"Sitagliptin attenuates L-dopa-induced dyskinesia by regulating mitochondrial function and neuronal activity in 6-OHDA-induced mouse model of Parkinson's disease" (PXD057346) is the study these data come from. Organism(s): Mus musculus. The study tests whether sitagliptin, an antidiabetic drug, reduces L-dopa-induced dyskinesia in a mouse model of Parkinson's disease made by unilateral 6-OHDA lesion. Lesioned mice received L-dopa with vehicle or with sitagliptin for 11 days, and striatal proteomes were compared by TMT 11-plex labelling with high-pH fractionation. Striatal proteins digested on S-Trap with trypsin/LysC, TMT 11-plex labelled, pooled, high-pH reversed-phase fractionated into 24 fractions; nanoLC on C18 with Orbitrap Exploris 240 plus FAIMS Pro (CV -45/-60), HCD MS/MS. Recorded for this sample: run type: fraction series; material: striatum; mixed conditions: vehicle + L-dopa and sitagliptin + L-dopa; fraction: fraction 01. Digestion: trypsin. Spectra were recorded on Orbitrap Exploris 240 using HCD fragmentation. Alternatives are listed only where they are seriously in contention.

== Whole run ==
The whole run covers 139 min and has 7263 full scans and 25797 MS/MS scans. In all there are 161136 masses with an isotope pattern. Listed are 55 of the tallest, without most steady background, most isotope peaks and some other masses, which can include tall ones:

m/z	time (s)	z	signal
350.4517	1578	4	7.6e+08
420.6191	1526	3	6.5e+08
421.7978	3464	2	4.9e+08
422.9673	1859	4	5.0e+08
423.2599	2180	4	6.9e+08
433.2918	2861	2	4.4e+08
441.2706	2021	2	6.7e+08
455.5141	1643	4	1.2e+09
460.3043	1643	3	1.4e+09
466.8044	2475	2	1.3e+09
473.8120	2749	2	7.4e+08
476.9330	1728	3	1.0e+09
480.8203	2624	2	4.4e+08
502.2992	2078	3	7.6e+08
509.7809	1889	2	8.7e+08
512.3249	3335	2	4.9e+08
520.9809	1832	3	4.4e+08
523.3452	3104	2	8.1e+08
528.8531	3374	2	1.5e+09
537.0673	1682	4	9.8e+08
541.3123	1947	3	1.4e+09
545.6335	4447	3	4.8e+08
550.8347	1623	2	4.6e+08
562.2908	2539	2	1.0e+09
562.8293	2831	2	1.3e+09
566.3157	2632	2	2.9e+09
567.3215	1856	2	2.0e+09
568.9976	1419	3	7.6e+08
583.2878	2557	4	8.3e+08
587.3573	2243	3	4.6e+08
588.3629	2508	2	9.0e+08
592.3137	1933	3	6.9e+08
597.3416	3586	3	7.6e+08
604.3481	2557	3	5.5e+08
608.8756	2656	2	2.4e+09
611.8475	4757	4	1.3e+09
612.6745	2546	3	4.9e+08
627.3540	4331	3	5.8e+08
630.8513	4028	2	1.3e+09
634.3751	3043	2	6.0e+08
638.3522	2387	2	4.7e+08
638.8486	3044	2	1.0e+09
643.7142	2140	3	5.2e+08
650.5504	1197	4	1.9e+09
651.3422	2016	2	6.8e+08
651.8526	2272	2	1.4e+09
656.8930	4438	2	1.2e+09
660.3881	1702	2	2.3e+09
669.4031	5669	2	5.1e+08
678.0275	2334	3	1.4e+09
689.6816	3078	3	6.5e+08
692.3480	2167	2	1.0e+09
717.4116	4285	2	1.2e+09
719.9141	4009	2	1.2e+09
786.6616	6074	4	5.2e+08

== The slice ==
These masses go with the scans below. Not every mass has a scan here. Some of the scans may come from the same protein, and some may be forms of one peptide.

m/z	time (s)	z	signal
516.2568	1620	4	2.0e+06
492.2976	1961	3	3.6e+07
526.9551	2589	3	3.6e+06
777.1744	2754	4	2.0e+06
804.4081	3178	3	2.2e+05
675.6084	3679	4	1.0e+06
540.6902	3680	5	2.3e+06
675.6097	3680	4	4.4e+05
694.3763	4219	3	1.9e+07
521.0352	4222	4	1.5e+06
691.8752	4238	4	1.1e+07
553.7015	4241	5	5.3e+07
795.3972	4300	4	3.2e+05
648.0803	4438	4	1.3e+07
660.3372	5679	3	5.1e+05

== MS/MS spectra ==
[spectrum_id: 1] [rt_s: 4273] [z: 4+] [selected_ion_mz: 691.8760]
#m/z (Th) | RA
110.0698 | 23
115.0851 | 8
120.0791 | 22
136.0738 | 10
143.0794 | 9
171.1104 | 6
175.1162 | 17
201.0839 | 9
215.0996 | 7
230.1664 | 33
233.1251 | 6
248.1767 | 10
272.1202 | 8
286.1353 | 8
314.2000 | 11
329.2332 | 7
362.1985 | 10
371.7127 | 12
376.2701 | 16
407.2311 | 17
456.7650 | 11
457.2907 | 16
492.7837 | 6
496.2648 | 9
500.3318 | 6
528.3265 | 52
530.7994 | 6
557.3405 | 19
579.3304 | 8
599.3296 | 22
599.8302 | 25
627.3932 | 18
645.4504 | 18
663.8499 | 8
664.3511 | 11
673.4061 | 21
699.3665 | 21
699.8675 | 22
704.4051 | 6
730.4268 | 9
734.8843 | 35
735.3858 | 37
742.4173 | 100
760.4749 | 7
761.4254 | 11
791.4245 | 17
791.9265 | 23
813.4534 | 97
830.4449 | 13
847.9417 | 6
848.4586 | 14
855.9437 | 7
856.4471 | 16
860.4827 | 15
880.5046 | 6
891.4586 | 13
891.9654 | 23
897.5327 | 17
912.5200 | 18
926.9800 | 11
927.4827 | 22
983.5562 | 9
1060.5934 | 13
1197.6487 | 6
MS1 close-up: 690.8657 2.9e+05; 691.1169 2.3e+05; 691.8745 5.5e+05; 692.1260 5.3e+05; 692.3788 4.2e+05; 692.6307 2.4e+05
Best hit: (tmt)-VQAVDAVAAELAAEHYHDIK(tmt)R (99%)
Peak assignments:
* 742.4173 = b5
* 813.4534 = b6
* 528.3265 = b3
* 735.3858 = y10++ M+1
* 734.8843 = y10++
* 230.1664 = tag ion
* 599.8302 = y7++ M+1
* 891.9654 = y13++ M+1
* 791.9265 = y11++ M+1
* 110.0698 = imm(H)
* 927.4827 = y14++ M+1
* 599.3296 = y7++
* 699.8675 = y9++ M+1
* 699.3665 = y9++
* 912.5200 = b7
* 645.4504 = y3
* 627.3932 = b4
* 175.1162 = y1
* 791.4245 = y11++
* 897.5327 = y5
* 457.2907 = b2
* 1060.5934 = y6
* 891.4586 = y13++
* 664.3511 = y8++ M+1
* 926.9800 = y14++
* 136.0738 = imm(Y)
* 983.5562 = b8
* 201.0839 = int AE
* 143.0794 = int AA
* 663.8499 = y8++
* 272.1202 = int AAE
* 115.0851 = int AA-CO
* 286.1353 = int AVD
* 329.2332 = b1
* 760.4749 = y4
* 855.9437 = y12++
* 215.0996 = int VD
* 880.5046 = y5-NH3
* 500.3318 = a3
* 171.1104 = int AV
* 530.7994 = y6++
* 1197.6487 = y7

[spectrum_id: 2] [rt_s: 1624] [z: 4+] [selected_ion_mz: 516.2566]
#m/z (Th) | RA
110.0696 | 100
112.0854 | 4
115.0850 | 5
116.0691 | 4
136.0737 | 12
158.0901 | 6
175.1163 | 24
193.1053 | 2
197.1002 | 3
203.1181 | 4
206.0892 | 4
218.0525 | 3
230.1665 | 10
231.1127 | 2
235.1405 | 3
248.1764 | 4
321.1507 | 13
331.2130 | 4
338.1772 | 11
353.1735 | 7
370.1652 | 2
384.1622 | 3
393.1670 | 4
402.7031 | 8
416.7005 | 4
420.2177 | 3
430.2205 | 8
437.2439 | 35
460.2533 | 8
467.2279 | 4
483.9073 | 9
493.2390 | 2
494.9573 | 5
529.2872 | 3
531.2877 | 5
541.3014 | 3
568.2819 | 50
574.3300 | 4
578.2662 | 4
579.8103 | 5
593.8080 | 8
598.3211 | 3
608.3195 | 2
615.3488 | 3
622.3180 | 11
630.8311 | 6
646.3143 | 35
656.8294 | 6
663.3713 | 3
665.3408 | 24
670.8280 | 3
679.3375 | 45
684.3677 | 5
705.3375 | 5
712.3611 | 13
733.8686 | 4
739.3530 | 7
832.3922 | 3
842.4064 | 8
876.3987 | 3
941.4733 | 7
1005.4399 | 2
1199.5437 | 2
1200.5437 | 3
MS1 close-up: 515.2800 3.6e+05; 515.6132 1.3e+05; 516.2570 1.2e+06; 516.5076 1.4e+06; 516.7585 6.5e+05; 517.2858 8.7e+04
Best hit: (tmt)-TEADGRVVEGNHMVYR (99%)
Peak assignments:
* 110.0696 = imm(H)
* 568.2819 = y4
* 679.3375 = b11++
* 437.2439 = y3
* 646.3143 = b4
* 175.1163 = y1
* 321.1507 = y2-NH3
* 136.0737 = imm(Y)
* 622.3180 = b10++
* 338.1772 = y2
* 230.1665 = tag ion
* 842.4064 = b6-NH3
* 430.2205 = b6++
* 460.2533 = b2
* 593.8080 = b9++
* 739.3530 = b12-NH3++
* 941.4733 = b7-NH3
* 353.1735 = y5++
* 158.0901 = y1-NH3
* 531.2877 = b3
* 705.3375 = y5
* 203.1181 = int MV-CO
* 112.0854 = imm(R-NH3)
* 331.2130 = b1
* 529.2872 = b8++
* 876.3987 = y7
* 420.2177 = y3-NH3
* 670.8280 = b11-NH3++
* 1005.4399 = y8
* 231.1127 = int MV

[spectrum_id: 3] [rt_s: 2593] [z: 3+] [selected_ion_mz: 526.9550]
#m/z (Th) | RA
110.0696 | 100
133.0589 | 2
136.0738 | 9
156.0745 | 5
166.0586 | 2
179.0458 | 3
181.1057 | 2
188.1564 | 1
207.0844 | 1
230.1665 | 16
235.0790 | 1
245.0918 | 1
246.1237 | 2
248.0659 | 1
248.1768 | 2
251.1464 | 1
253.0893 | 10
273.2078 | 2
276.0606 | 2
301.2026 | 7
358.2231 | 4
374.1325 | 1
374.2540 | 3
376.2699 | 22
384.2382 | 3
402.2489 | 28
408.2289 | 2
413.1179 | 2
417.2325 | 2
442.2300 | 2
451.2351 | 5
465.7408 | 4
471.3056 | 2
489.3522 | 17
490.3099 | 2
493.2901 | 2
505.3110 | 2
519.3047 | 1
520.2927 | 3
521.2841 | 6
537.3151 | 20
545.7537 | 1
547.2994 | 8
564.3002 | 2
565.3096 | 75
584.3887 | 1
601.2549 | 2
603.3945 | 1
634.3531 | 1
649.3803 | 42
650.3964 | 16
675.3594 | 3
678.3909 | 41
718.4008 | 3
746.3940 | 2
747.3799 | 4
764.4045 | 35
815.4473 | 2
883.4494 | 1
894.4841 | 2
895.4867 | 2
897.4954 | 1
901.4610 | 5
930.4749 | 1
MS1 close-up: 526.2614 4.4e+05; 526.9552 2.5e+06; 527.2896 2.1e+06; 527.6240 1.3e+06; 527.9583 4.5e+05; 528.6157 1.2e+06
Best hit: (tmt)-ATYIHN(deam)C(cam)LK(tmt) (99%)
Peak assignments:
* 110.0696 = imm(H)
* 565.3096 = b3
* 649.3803 = y3
* 678.3909 = b4
* 764.4045 = y4
* 402.2489 = b2
* 376.2699 = y1
* 537.3151 = a3
* 489.3522 = y2
* 650.3964 = a4
* 230.1665 = tag ion
* 253.0893 = int HN(deam)
* 136.0738 = imm(Y)
* 547.2994 = b3-H2O
* 301.2026 = b1
* 901.4610 = y5
* 451.2351 = y5++
* 465.7408 = b6++
* 747.3799 = y4-NH3
* 374.2540 = a2
* 384.2382 = b2-H2O
* 273.2078 = a1
* 746.3940 = y4-H2O
* 815.4473 = b5
* 408.2289 = b5++
* 276.0606 = int N(deam)C(cam)
* 413.1179 = int HN(deam)C(cam)
* 248.0659 = int N(deam)C(cam)-CO
* 930.4749 = b6
* 251.1464 = int IH
* 545.7537 = b7++

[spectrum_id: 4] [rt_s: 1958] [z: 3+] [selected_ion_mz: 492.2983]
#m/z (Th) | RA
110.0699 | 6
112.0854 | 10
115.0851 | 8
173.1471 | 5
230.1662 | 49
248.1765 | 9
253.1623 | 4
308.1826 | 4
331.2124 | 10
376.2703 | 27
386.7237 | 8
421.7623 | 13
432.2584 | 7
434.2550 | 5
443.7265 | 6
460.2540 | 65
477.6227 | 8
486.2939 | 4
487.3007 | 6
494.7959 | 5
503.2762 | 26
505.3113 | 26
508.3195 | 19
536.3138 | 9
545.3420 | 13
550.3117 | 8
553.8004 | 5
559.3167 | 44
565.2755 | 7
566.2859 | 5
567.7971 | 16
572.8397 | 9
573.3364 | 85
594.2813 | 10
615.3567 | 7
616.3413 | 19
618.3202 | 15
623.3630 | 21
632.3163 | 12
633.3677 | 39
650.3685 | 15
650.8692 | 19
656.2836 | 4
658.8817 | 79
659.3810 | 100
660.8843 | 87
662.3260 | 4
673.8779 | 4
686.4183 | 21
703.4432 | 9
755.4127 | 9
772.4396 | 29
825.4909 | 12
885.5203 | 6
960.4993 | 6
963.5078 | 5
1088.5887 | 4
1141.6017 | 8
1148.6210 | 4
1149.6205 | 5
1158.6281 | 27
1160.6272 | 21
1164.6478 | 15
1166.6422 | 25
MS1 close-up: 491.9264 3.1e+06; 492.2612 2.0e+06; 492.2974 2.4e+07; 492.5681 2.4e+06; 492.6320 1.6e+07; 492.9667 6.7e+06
Best hit: (tmt)-TELIRQEK(tmt) (99%)
Peak assignments:
* 573.3364 = b3
* 460.2540 = b2
* 230.1662 = tag ion
* 633.3677 = y3
* 772.4396 = y4-NH3
* 376.2703 = y1
* 505.3113 = y2
* 686.4183 = b4
* 508.3195 = y6++
* 616.3413 = y3-NH3
* 545.3420 = a3
* 421.7623 = b5++
* 825.4909 = b5-NH3
* 112.0854 = imm(R-NH3)
* 331.2124 = b1
* 572.8397 = y7++
* 386.7237 = y4-NH3++
* 550.3117 = b7++
* 432.2584 = a2
* 615.3567 = y3-H2O
* 885.5203 = y5-NH3
* 487.3007 = y2-H2O
* 486.2939 = p-H2O+++
* 253.1623 = y2++
* 308.1826 = y3-H2O++

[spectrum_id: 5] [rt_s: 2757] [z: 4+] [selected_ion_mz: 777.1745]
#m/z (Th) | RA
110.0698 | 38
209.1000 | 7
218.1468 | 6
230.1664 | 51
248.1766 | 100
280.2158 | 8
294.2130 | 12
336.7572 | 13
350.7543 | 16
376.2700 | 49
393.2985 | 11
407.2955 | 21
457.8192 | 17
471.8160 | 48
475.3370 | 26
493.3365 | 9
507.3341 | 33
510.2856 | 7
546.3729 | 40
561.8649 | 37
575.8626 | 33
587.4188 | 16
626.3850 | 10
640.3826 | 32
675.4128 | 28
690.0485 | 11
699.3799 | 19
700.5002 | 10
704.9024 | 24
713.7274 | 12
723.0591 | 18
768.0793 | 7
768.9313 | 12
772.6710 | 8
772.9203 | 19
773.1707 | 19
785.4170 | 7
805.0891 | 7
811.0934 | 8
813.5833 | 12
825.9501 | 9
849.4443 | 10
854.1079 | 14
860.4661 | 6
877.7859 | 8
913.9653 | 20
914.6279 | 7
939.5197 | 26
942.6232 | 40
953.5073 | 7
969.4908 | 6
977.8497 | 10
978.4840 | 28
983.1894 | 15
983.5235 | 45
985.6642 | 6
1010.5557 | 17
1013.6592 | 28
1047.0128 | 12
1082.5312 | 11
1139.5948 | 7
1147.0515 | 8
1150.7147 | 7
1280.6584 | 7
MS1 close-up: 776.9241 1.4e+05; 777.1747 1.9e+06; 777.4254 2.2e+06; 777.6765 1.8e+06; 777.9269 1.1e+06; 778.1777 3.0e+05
Best hit: (tmt)-K(tmt)ILEMLFSETDGEEK(tmt)YEK(tmt) (40%)
Peak assignments:
* 230.1664 = tag ion
* 376.2700 = y1
* 471.8160 = b4++
* 942.6232 = b4
* 407.2955 = b3++
* 773.1707 = p-NH3++++ M+1
* 772.9203 = p-NH3++++
* 587.4188 = b1
* 350.7543 = b2++
* 813.5833 = b3
* 294.2130 = b1++
* 1082.5312 = y14++
* 700.5002 = b2
* 772.6710 = p-H2O++++
* 1147.0515 = y15++
* 914.6279 = a4

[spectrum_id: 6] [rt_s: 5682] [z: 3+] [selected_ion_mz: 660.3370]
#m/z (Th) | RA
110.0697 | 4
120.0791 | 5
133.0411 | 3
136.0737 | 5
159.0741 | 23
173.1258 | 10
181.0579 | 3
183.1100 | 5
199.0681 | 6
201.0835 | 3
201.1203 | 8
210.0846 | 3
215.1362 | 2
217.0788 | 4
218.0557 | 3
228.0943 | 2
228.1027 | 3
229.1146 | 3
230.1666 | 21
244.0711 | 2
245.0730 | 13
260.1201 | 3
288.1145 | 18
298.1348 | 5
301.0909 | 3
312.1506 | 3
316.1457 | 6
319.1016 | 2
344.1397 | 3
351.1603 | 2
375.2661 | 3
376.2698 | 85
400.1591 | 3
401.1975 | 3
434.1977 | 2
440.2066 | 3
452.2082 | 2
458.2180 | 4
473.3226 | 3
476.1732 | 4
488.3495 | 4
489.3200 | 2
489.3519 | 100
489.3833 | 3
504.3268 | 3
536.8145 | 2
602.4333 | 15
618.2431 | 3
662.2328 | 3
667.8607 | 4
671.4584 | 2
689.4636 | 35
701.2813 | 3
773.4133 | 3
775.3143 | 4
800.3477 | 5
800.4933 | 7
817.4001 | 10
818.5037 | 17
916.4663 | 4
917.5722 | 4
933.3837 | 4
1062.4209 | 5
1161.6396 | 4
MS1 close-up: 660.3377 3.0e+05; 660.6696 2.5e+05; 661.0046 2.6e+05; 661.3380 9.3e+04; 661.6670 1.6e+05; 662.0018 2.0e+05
Best hit: SAELGC(cam)TVDEVESLIK(tmt) (99%)
Peak assignments:
* 489.3519 = y2
* 376.2698 = y1
* 689.4636 = y4
* 159.0741 = b2
* 230.1666 = tag ion
* 288.1145 = b3
* 818.5037 = y5
* 602.4333 = y3
* 245.0730 = int DE
* 173.1258 = int TV-CO
* 201.1203 = int TV
* 800.4933 = y5-H2O
* 199.0681 = int ES-H2O
* 316.1457 = int TVD
* 1062.4209 = b10
* 800.3477 = b8-H2O
* 298.1348 = int TVD-H2O
* 183.1100 = int TV-H2O
* 458.2180 = b5
* 933.3837 = b9
* 1161.6396 = y8
* 217.0788 = int ES
* 917.5722 = y6
* 476.1732 = int C(cam)TVD
* 401.1975 = b4
* 344.1397 = int VDE
* 440.2066 = b5-H2O
* 701.2813 = b7-H2O
* 201.0835 = int AE
* 618.2431 = b6
* 218.0557 = int GC(cam)
* 301.0909 = int GC(cam)T-H2O
* 229.1146 = int EV
* 133.0411 = imm(C(cam))
* 260.1201 = a3
* 319.1016 = int GC(cam)T
* 671.4584 = y4-H2O

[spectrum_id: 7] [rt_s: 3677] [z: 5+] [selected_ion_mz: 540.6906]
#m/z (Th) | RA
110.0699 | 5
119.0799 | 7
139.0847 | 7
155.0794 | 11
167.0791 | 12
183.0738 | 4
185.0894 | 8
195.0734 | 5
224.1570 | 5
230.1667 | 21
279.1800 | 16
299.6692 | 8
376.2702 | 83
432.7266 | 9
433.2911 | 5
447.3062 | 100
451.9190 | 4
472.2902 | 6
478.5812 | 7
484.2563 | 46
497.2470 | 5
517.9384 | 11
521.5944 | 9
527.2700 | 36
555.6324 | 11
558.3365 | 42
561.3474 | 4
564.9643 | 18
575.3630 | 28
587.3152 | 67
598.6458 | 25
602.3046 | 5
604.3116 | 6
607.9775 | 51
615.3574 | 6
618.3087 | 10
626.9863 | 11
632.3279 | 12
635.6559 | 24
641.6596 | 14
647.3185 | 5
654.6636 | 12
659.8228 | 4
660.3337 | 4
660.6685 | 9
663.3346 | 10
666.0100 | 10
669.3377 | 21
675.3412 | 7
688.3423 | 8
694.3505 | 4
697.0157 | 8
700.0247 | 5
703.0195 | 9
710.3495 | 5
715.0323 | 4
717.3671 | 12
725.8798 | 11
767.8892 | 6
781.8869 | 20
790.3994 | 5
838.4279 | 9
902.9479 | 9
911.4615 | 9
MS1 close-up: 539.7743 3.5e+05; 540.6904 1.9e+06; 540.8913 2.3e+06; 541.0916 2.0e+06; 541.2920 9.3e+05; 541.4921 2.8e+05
Best hit: (tmt)-LEDLHRRWDELETTTQAK(tmt) (99%)
Peak assignments:
* 447.3062 = y2
* 376.2702 = y1
* 587.3152 = b3
* 607.9775 = b12+++
* 484.2563 = b9+++
* 558.3365 = y3-NH3
* 527.2700 = b10+++
* 575.3630 = y3
* 230.1667 = tag ion
* 781.8869 = b10-NH3++
* 564.9643 = b11+++
* 641.6596 = b13+++
* 717.3671 = b9-NH3++
* 725.8798 = b9++
* 911.4615 = b12++
* 838.4279 = b11-NH3++
* 902.9479 = b12-NH3++
* 675.3412 = b14+++
* 472.2902 = b2
* 110.0699 = imm(H)
* 224.1570 = y2++
* 790.3994 = b10++

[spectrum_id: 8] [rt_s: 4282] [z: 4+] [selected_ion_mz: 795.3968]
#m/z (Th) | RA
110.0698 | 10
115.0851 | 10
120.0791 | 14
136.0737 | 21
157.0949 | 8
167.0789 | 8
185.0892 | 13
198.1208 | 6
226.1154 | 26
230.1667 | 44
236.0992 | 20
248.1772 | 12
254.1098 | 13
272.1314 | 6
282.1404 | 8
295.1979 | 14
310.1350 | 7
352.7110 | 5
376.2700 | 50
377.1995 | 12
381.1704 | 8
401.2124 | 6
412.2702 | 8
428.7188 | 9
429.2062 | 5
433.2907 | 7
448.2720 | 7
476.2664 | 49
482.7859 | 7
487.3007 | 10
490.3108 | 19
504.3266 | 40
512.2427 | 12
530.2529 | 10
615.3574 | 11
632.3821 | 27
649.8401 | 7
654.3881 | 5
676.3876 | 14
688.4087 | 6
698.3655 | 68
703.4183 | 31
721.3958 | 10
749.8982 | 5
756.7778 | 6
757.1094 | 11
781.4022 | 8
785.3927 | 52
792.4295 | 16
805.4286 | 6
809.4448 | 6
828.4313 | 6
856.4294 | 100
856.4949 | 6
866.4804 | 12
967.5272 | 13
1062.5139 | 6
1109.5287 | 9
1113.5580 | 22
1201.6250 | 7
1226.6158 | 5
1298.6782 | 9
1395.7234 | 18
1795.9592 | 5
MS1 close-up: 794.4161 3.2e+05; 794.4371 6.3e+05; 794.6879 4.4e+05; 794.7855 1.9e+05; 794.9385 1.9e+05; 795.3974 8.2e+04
Best hit: (tmt)-M(ox)VPPDAPSSVSTGSPQPPSFTYAQQK(tmt) (99%)
Peak assignments:
* 856.4294 = b6
* 698.3655 = y10++
* 785.3927 = b5
* 376.2700 = y1
* 476.2664 = b2
* 230.1667 = tag ion
* 504.3266 = y2
* 703.4183 = y4
* 632.3821 = y3
* 226.1154 = int PQ
* 1113.5580 = y19++
* 136.0737 = imm(Y)
* 1395.7234 = y10
* 792.4295 = b6-CH4SO
* 120.0791 = imm(F)
* 967.5272 = y6
* 185.0892 = int PS
* 866.4804 = y5
* 377.1995 = b1
* 615.3574 = y3-NH3
* 487.3007 = y2-NH3
* 721.3958 = b5-CH4SO
* 530.2529 = int PPSFT
* 1298.6782 = y9
* 1109.5287 = b9-H2O
* 282.1404 = int PPS
* 381.1704 = int PPDA
* 167.0789 = int PS-H2O
* 157.0949 = int PS-CO
* 412.2702 = b2-CH4SO
* 310.1350 = int PPD
* 448.2720 = a2
* 649.8401 = y9++
* 1201.6250 = y8
* 198.1208 = int PQ-CO
* 828.4313 = a6
* 429.2062 = int PPSF
* 1226.6158 = b10

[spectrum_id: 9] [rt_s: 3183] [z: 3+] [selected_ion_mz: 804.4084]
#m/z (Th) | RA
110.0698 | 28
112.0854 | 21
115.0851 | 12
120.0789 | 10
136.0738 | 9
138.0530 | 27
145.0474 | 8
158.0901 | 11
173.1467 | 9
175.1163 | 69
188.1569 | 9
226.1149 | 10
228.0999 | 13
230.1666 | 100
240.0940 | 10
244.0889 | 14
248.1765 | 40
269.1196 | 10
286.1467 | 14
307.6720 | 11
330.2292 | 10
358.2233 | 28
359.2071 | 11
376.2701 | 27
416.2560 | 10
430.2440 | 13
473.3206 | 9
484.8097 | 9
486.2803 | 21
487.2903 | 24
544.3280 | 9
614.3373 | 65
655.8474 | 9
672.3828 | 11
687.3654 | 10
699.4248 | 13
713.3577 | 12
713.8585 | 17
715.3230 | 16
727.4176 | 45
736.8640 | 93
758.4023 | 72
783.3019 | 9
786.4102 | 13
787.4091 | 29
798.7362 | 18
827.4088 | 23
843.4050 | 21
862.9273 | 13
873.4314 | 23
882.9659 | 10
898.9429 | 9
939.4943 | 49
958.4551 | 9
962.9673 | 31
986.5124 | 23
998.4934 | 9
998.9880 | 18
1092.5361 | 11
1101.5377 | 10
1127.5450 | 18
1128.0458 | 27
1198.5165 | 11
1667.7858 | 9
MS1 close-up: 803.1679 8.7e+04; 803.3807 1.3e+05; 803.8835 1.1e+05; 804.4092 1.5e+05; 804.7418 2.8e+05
Best hit: (tmt)-QQQLPDGTGRDLN(deam)AAEALQR (99%)
Peak assignments:
* 230.1666 = tag ion
* 736.8640 = y14++
* 758.4023 = y7
* 175.1163 = y1
* 614.3373 = b3
* 939.4943 = b6
* 727.4176 = b4
* 962.9673 = b16++
* 358.2233 = b1
* 487.2903 = y4
* 827.4088 = b13++
* 873.4314 = y8
* 986.5124 = y9
* 112.0854 = imm(R-NH3)
* 486.2803 = b2
* 998.9880 = b17++ M+1
* 798.7362 = p-NH3+++
* 713.8585 = b11++ M+1
* 286.1467 = y2-NH3
* 699.4248 = a4
* 862.9273 = b14++
* 713.3577 = b11++
* 158.0901 = y1-NH3
* 1101.5377 = y10
* 416.2560 = y3
* 330.2292 = a1
* 687.3654 = y6
* 1667.7858 = y16-NH3
* 998.4934 = b17++
* 655.8474 = b10++

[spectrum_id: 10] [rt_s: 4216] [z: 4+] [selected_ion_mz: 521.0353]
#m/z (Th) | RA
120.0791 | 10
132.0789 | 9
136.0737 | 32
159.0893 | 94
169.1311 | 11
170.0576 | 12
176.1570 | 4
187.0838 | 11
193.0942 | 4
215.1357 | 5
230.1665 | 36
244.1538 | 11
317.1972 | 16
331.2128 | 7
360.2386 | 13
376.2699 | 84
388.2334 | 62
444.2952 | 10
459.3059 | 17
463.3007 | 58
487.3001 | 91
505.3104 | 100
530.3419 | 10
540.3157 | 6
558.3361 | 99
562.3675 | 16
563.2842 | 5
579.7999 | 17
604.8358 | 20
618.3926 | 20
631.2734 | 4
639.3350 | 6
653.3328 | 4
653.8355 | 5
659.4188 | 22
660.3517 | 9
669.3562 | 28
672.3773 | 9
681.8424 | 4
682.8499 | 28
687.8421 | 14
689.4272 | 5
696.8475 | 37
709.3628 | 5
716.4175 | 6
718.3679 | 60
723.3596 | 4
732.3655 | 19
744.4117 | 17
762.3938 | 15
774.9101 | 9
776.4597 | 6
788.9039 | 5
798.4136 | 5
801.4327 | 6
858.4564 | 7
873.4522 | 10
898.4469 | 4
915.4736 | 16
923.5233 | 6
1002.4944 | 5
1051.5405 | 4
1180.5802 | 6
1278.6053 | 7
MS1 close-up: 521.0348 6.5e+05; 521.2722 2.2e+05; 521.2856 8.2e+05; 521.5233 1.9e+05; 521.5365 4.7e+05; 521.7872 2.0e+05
Best hit: (tmt)-SAVAWEERFSALEK(tmt) (99%)
Peak assignments:
* 505.3104 = y2
* 558.3361 = b4
* 159.0893 = imm(W)
* 487.3001 = b3
* 376.2699 = y1
* 388.2334 = b2
* 696.8475 = b10++
* 230.1665 = tag ion
* 669.3562 = y9++
* 604.8358 = y8++
* 618.3926 = y3
* 732.3655 = b11++
* 744.4117 = b5
* 459.3059 = a3
* 579.7999 = b8++
* 317.1972 = b1
* 762.3938 = y10++
* 687.8421 = b10-H2O++
* 360.2386 = a2
* 244.1538 = y2-H2O++
* 873.4522 = b6
* 120.0791 = imm(F)
* 530.3419 = a4
* 660.3517 = y9-H2O++
* 716.4175 = a5
* 540.3157 = y7++
* 776.4597 = y5
* 923.5233 = y6
* 1002.4944 = b7
* 689.4272 = y4
* 788.9039 = b12++
* 653.8355 = b9++ M+1
* 723.3596 = b11-H2O++
* 653.3328 = b9++

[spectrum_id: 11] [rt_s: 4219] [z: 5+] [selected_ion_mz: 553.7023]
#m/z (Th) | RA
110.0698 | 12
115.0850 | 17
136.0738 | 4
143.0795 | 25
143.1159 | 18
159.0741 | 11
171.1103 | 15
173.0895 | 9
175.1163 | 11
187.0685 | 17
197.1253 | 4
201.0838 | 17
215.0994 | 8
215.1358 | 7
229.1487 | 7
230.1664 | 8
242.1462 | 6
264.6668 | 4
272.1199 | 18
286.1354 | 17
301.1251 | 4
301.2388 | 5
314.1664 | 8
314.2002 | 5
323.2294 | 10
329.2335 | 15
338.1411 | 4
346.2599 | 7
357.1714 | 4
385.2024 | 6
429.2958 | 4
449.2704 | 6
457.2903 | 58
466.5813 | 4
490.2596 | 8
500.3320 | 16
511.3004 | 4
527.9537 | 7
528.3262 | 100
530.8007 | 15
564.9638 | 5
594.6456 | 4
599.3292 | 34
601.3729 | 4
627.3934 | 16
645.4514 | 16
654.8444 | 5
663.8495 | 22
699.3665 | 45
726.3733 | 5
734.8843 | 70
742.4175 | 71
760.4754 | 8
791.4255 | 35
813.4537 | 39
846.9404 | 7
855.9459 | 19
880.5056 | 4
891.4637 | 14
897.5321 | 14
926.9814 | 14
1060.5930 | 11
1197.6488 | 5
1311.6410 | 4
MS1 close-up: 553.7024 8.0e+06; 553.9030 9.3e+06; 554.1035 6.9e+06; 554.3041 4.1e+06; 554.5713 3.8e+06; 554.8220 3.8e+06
The same neutral mass as scan 1, in a different charge state. Recurring here: scan 1's y7++, y8++, y9++, y10++, y11++, y12++, y13++ and y14++.
Best hit: (tmt)-VQAVDAVAAELAAEHYHDIK(tmt)R (99%)
Peak assignments:
* 528.3262 = b3
* 742.4175 = b5
* 734.8843 = y10++
* 457.2903 = b2
* 699.3665 = y9++
* 813.4537 = b6
* 791.4255 = y11++
* 599.3292 = y7++
* 143.0795 = int AA
* 663.8495 = y8++
* 855.9459 = y12++
* 143.1159 = int AV-CO
* 272.1199 = int AAE
* 115.0850 = int AA-CO
* 187.0685 = int DA
* 286.1354 = int AVD
* 201.0838 = int AE
* 645.4514 = y3
* 627.3934 = b4
* 500.3320 = a3
* 171.1103 = int AV
* 530.8007 = y6++
* 329.2335 = b1
* 897.5321 = y5
* 891.4637 = y13++
* 926.9814 = y14++
* 110.0698 = imm(H)
* 1060.5930 = y6
* 159.0741 = int DA-CO
* 175.1163 = y1
* 323.2294 = y3++
* 173.0895 = int AE-CO
* 230.1664 = tag ion
* 490.2596 = y10+++
* 215.0994 = int VD
* 314.1664 = int AEL
* 760.4754 = y4
* 527.9537 = y11+++
* 846.9404 = y12-H2O++
* 385.2024 = int VDAV
* 449.2704 = y5++
* 242.1462 = int AVA
* 726.3733 = y10-NH3++
* 301.2388 = a1
* 654.8444 = y8-H2O++
* 1197.6488 = y7
* 880.5056 = y5-NH3
* 357.1714 = int AVDA
* 466.5813 = y9+++
* 301.1251 = int HY
* 338.1411 = int AEH
* 136.0738 = imm(Y)
* 511.3004 = b3-NH3
* 429.2958 = a2
* 594.6456 = y13+++

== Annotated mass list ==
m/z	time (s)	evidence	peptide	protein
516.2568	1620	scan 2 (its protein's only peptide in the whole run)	(tmt)-TEADGRVVEGNHMVYR	Cyth2 (rests on one peptide)
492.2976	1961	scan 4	(tmt)-TELIRQEK(tmt)	Sptbn2
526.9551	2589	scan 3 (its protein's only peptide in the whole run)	(tmt)-ATYIHN(deam)C(cam)LK(tmt)	Vta1 (rests on one peptide)
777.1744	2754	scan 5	(tmt)-K(tmt)ILEMLFSETDGEEK(tmt)YEK(tmt) (only a guess)	-
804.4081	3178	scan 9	(tmt)-QQQLPDGTGRDLN(deam)AAEALQR	Sptbn2
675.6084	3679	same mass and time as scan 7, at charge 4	(tmt)-LEDLHRRWDELETTTQAK(tmt)	Sptbn2
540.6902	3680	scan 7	(tmt)-LEDLHRRWDELETTTQAK(tmt)	Sptbn2
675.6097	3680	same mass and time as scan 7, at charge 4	(tmt)-LEDLHRRWDELETTTQAK(tmt)	Sptbn2
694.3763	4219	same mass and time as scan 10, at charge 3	(tmt)-SAVAWEERFSALEK(tmt)	Sptbn2
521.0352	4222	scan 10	(tmt)-SAVAWEERFSALEK(tmt)	Sptbn2
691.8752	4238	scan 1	(tmt)-VQAVDAVAAELAAEHYHDIK(tmt)R	Sptbn2
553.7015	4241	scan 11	(tmt)-VQAVDAVAAELAAEHYHDIK(tmt)R	Sptbn2
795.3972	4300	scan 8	(tmt)-M(ox)VPPDAPSSVSTGSPQPPSFTYAQQK(tmt)	Zyx
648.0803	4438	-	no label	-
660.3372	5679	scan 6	SAELGC(cam)TVDEVESLIK(tmt)	Sptbn2

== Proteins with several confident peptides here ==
- Scans 1, 4, 6, 7, 9, 10 and 11: 6 peptides of Spectrin beta chain (Sptbn2, Q68FG2). These scans cover residues 415-422, 481-501, 1358-1375, 1821-1840, 2038-2053 and 2061-2074 of its 2388 residues.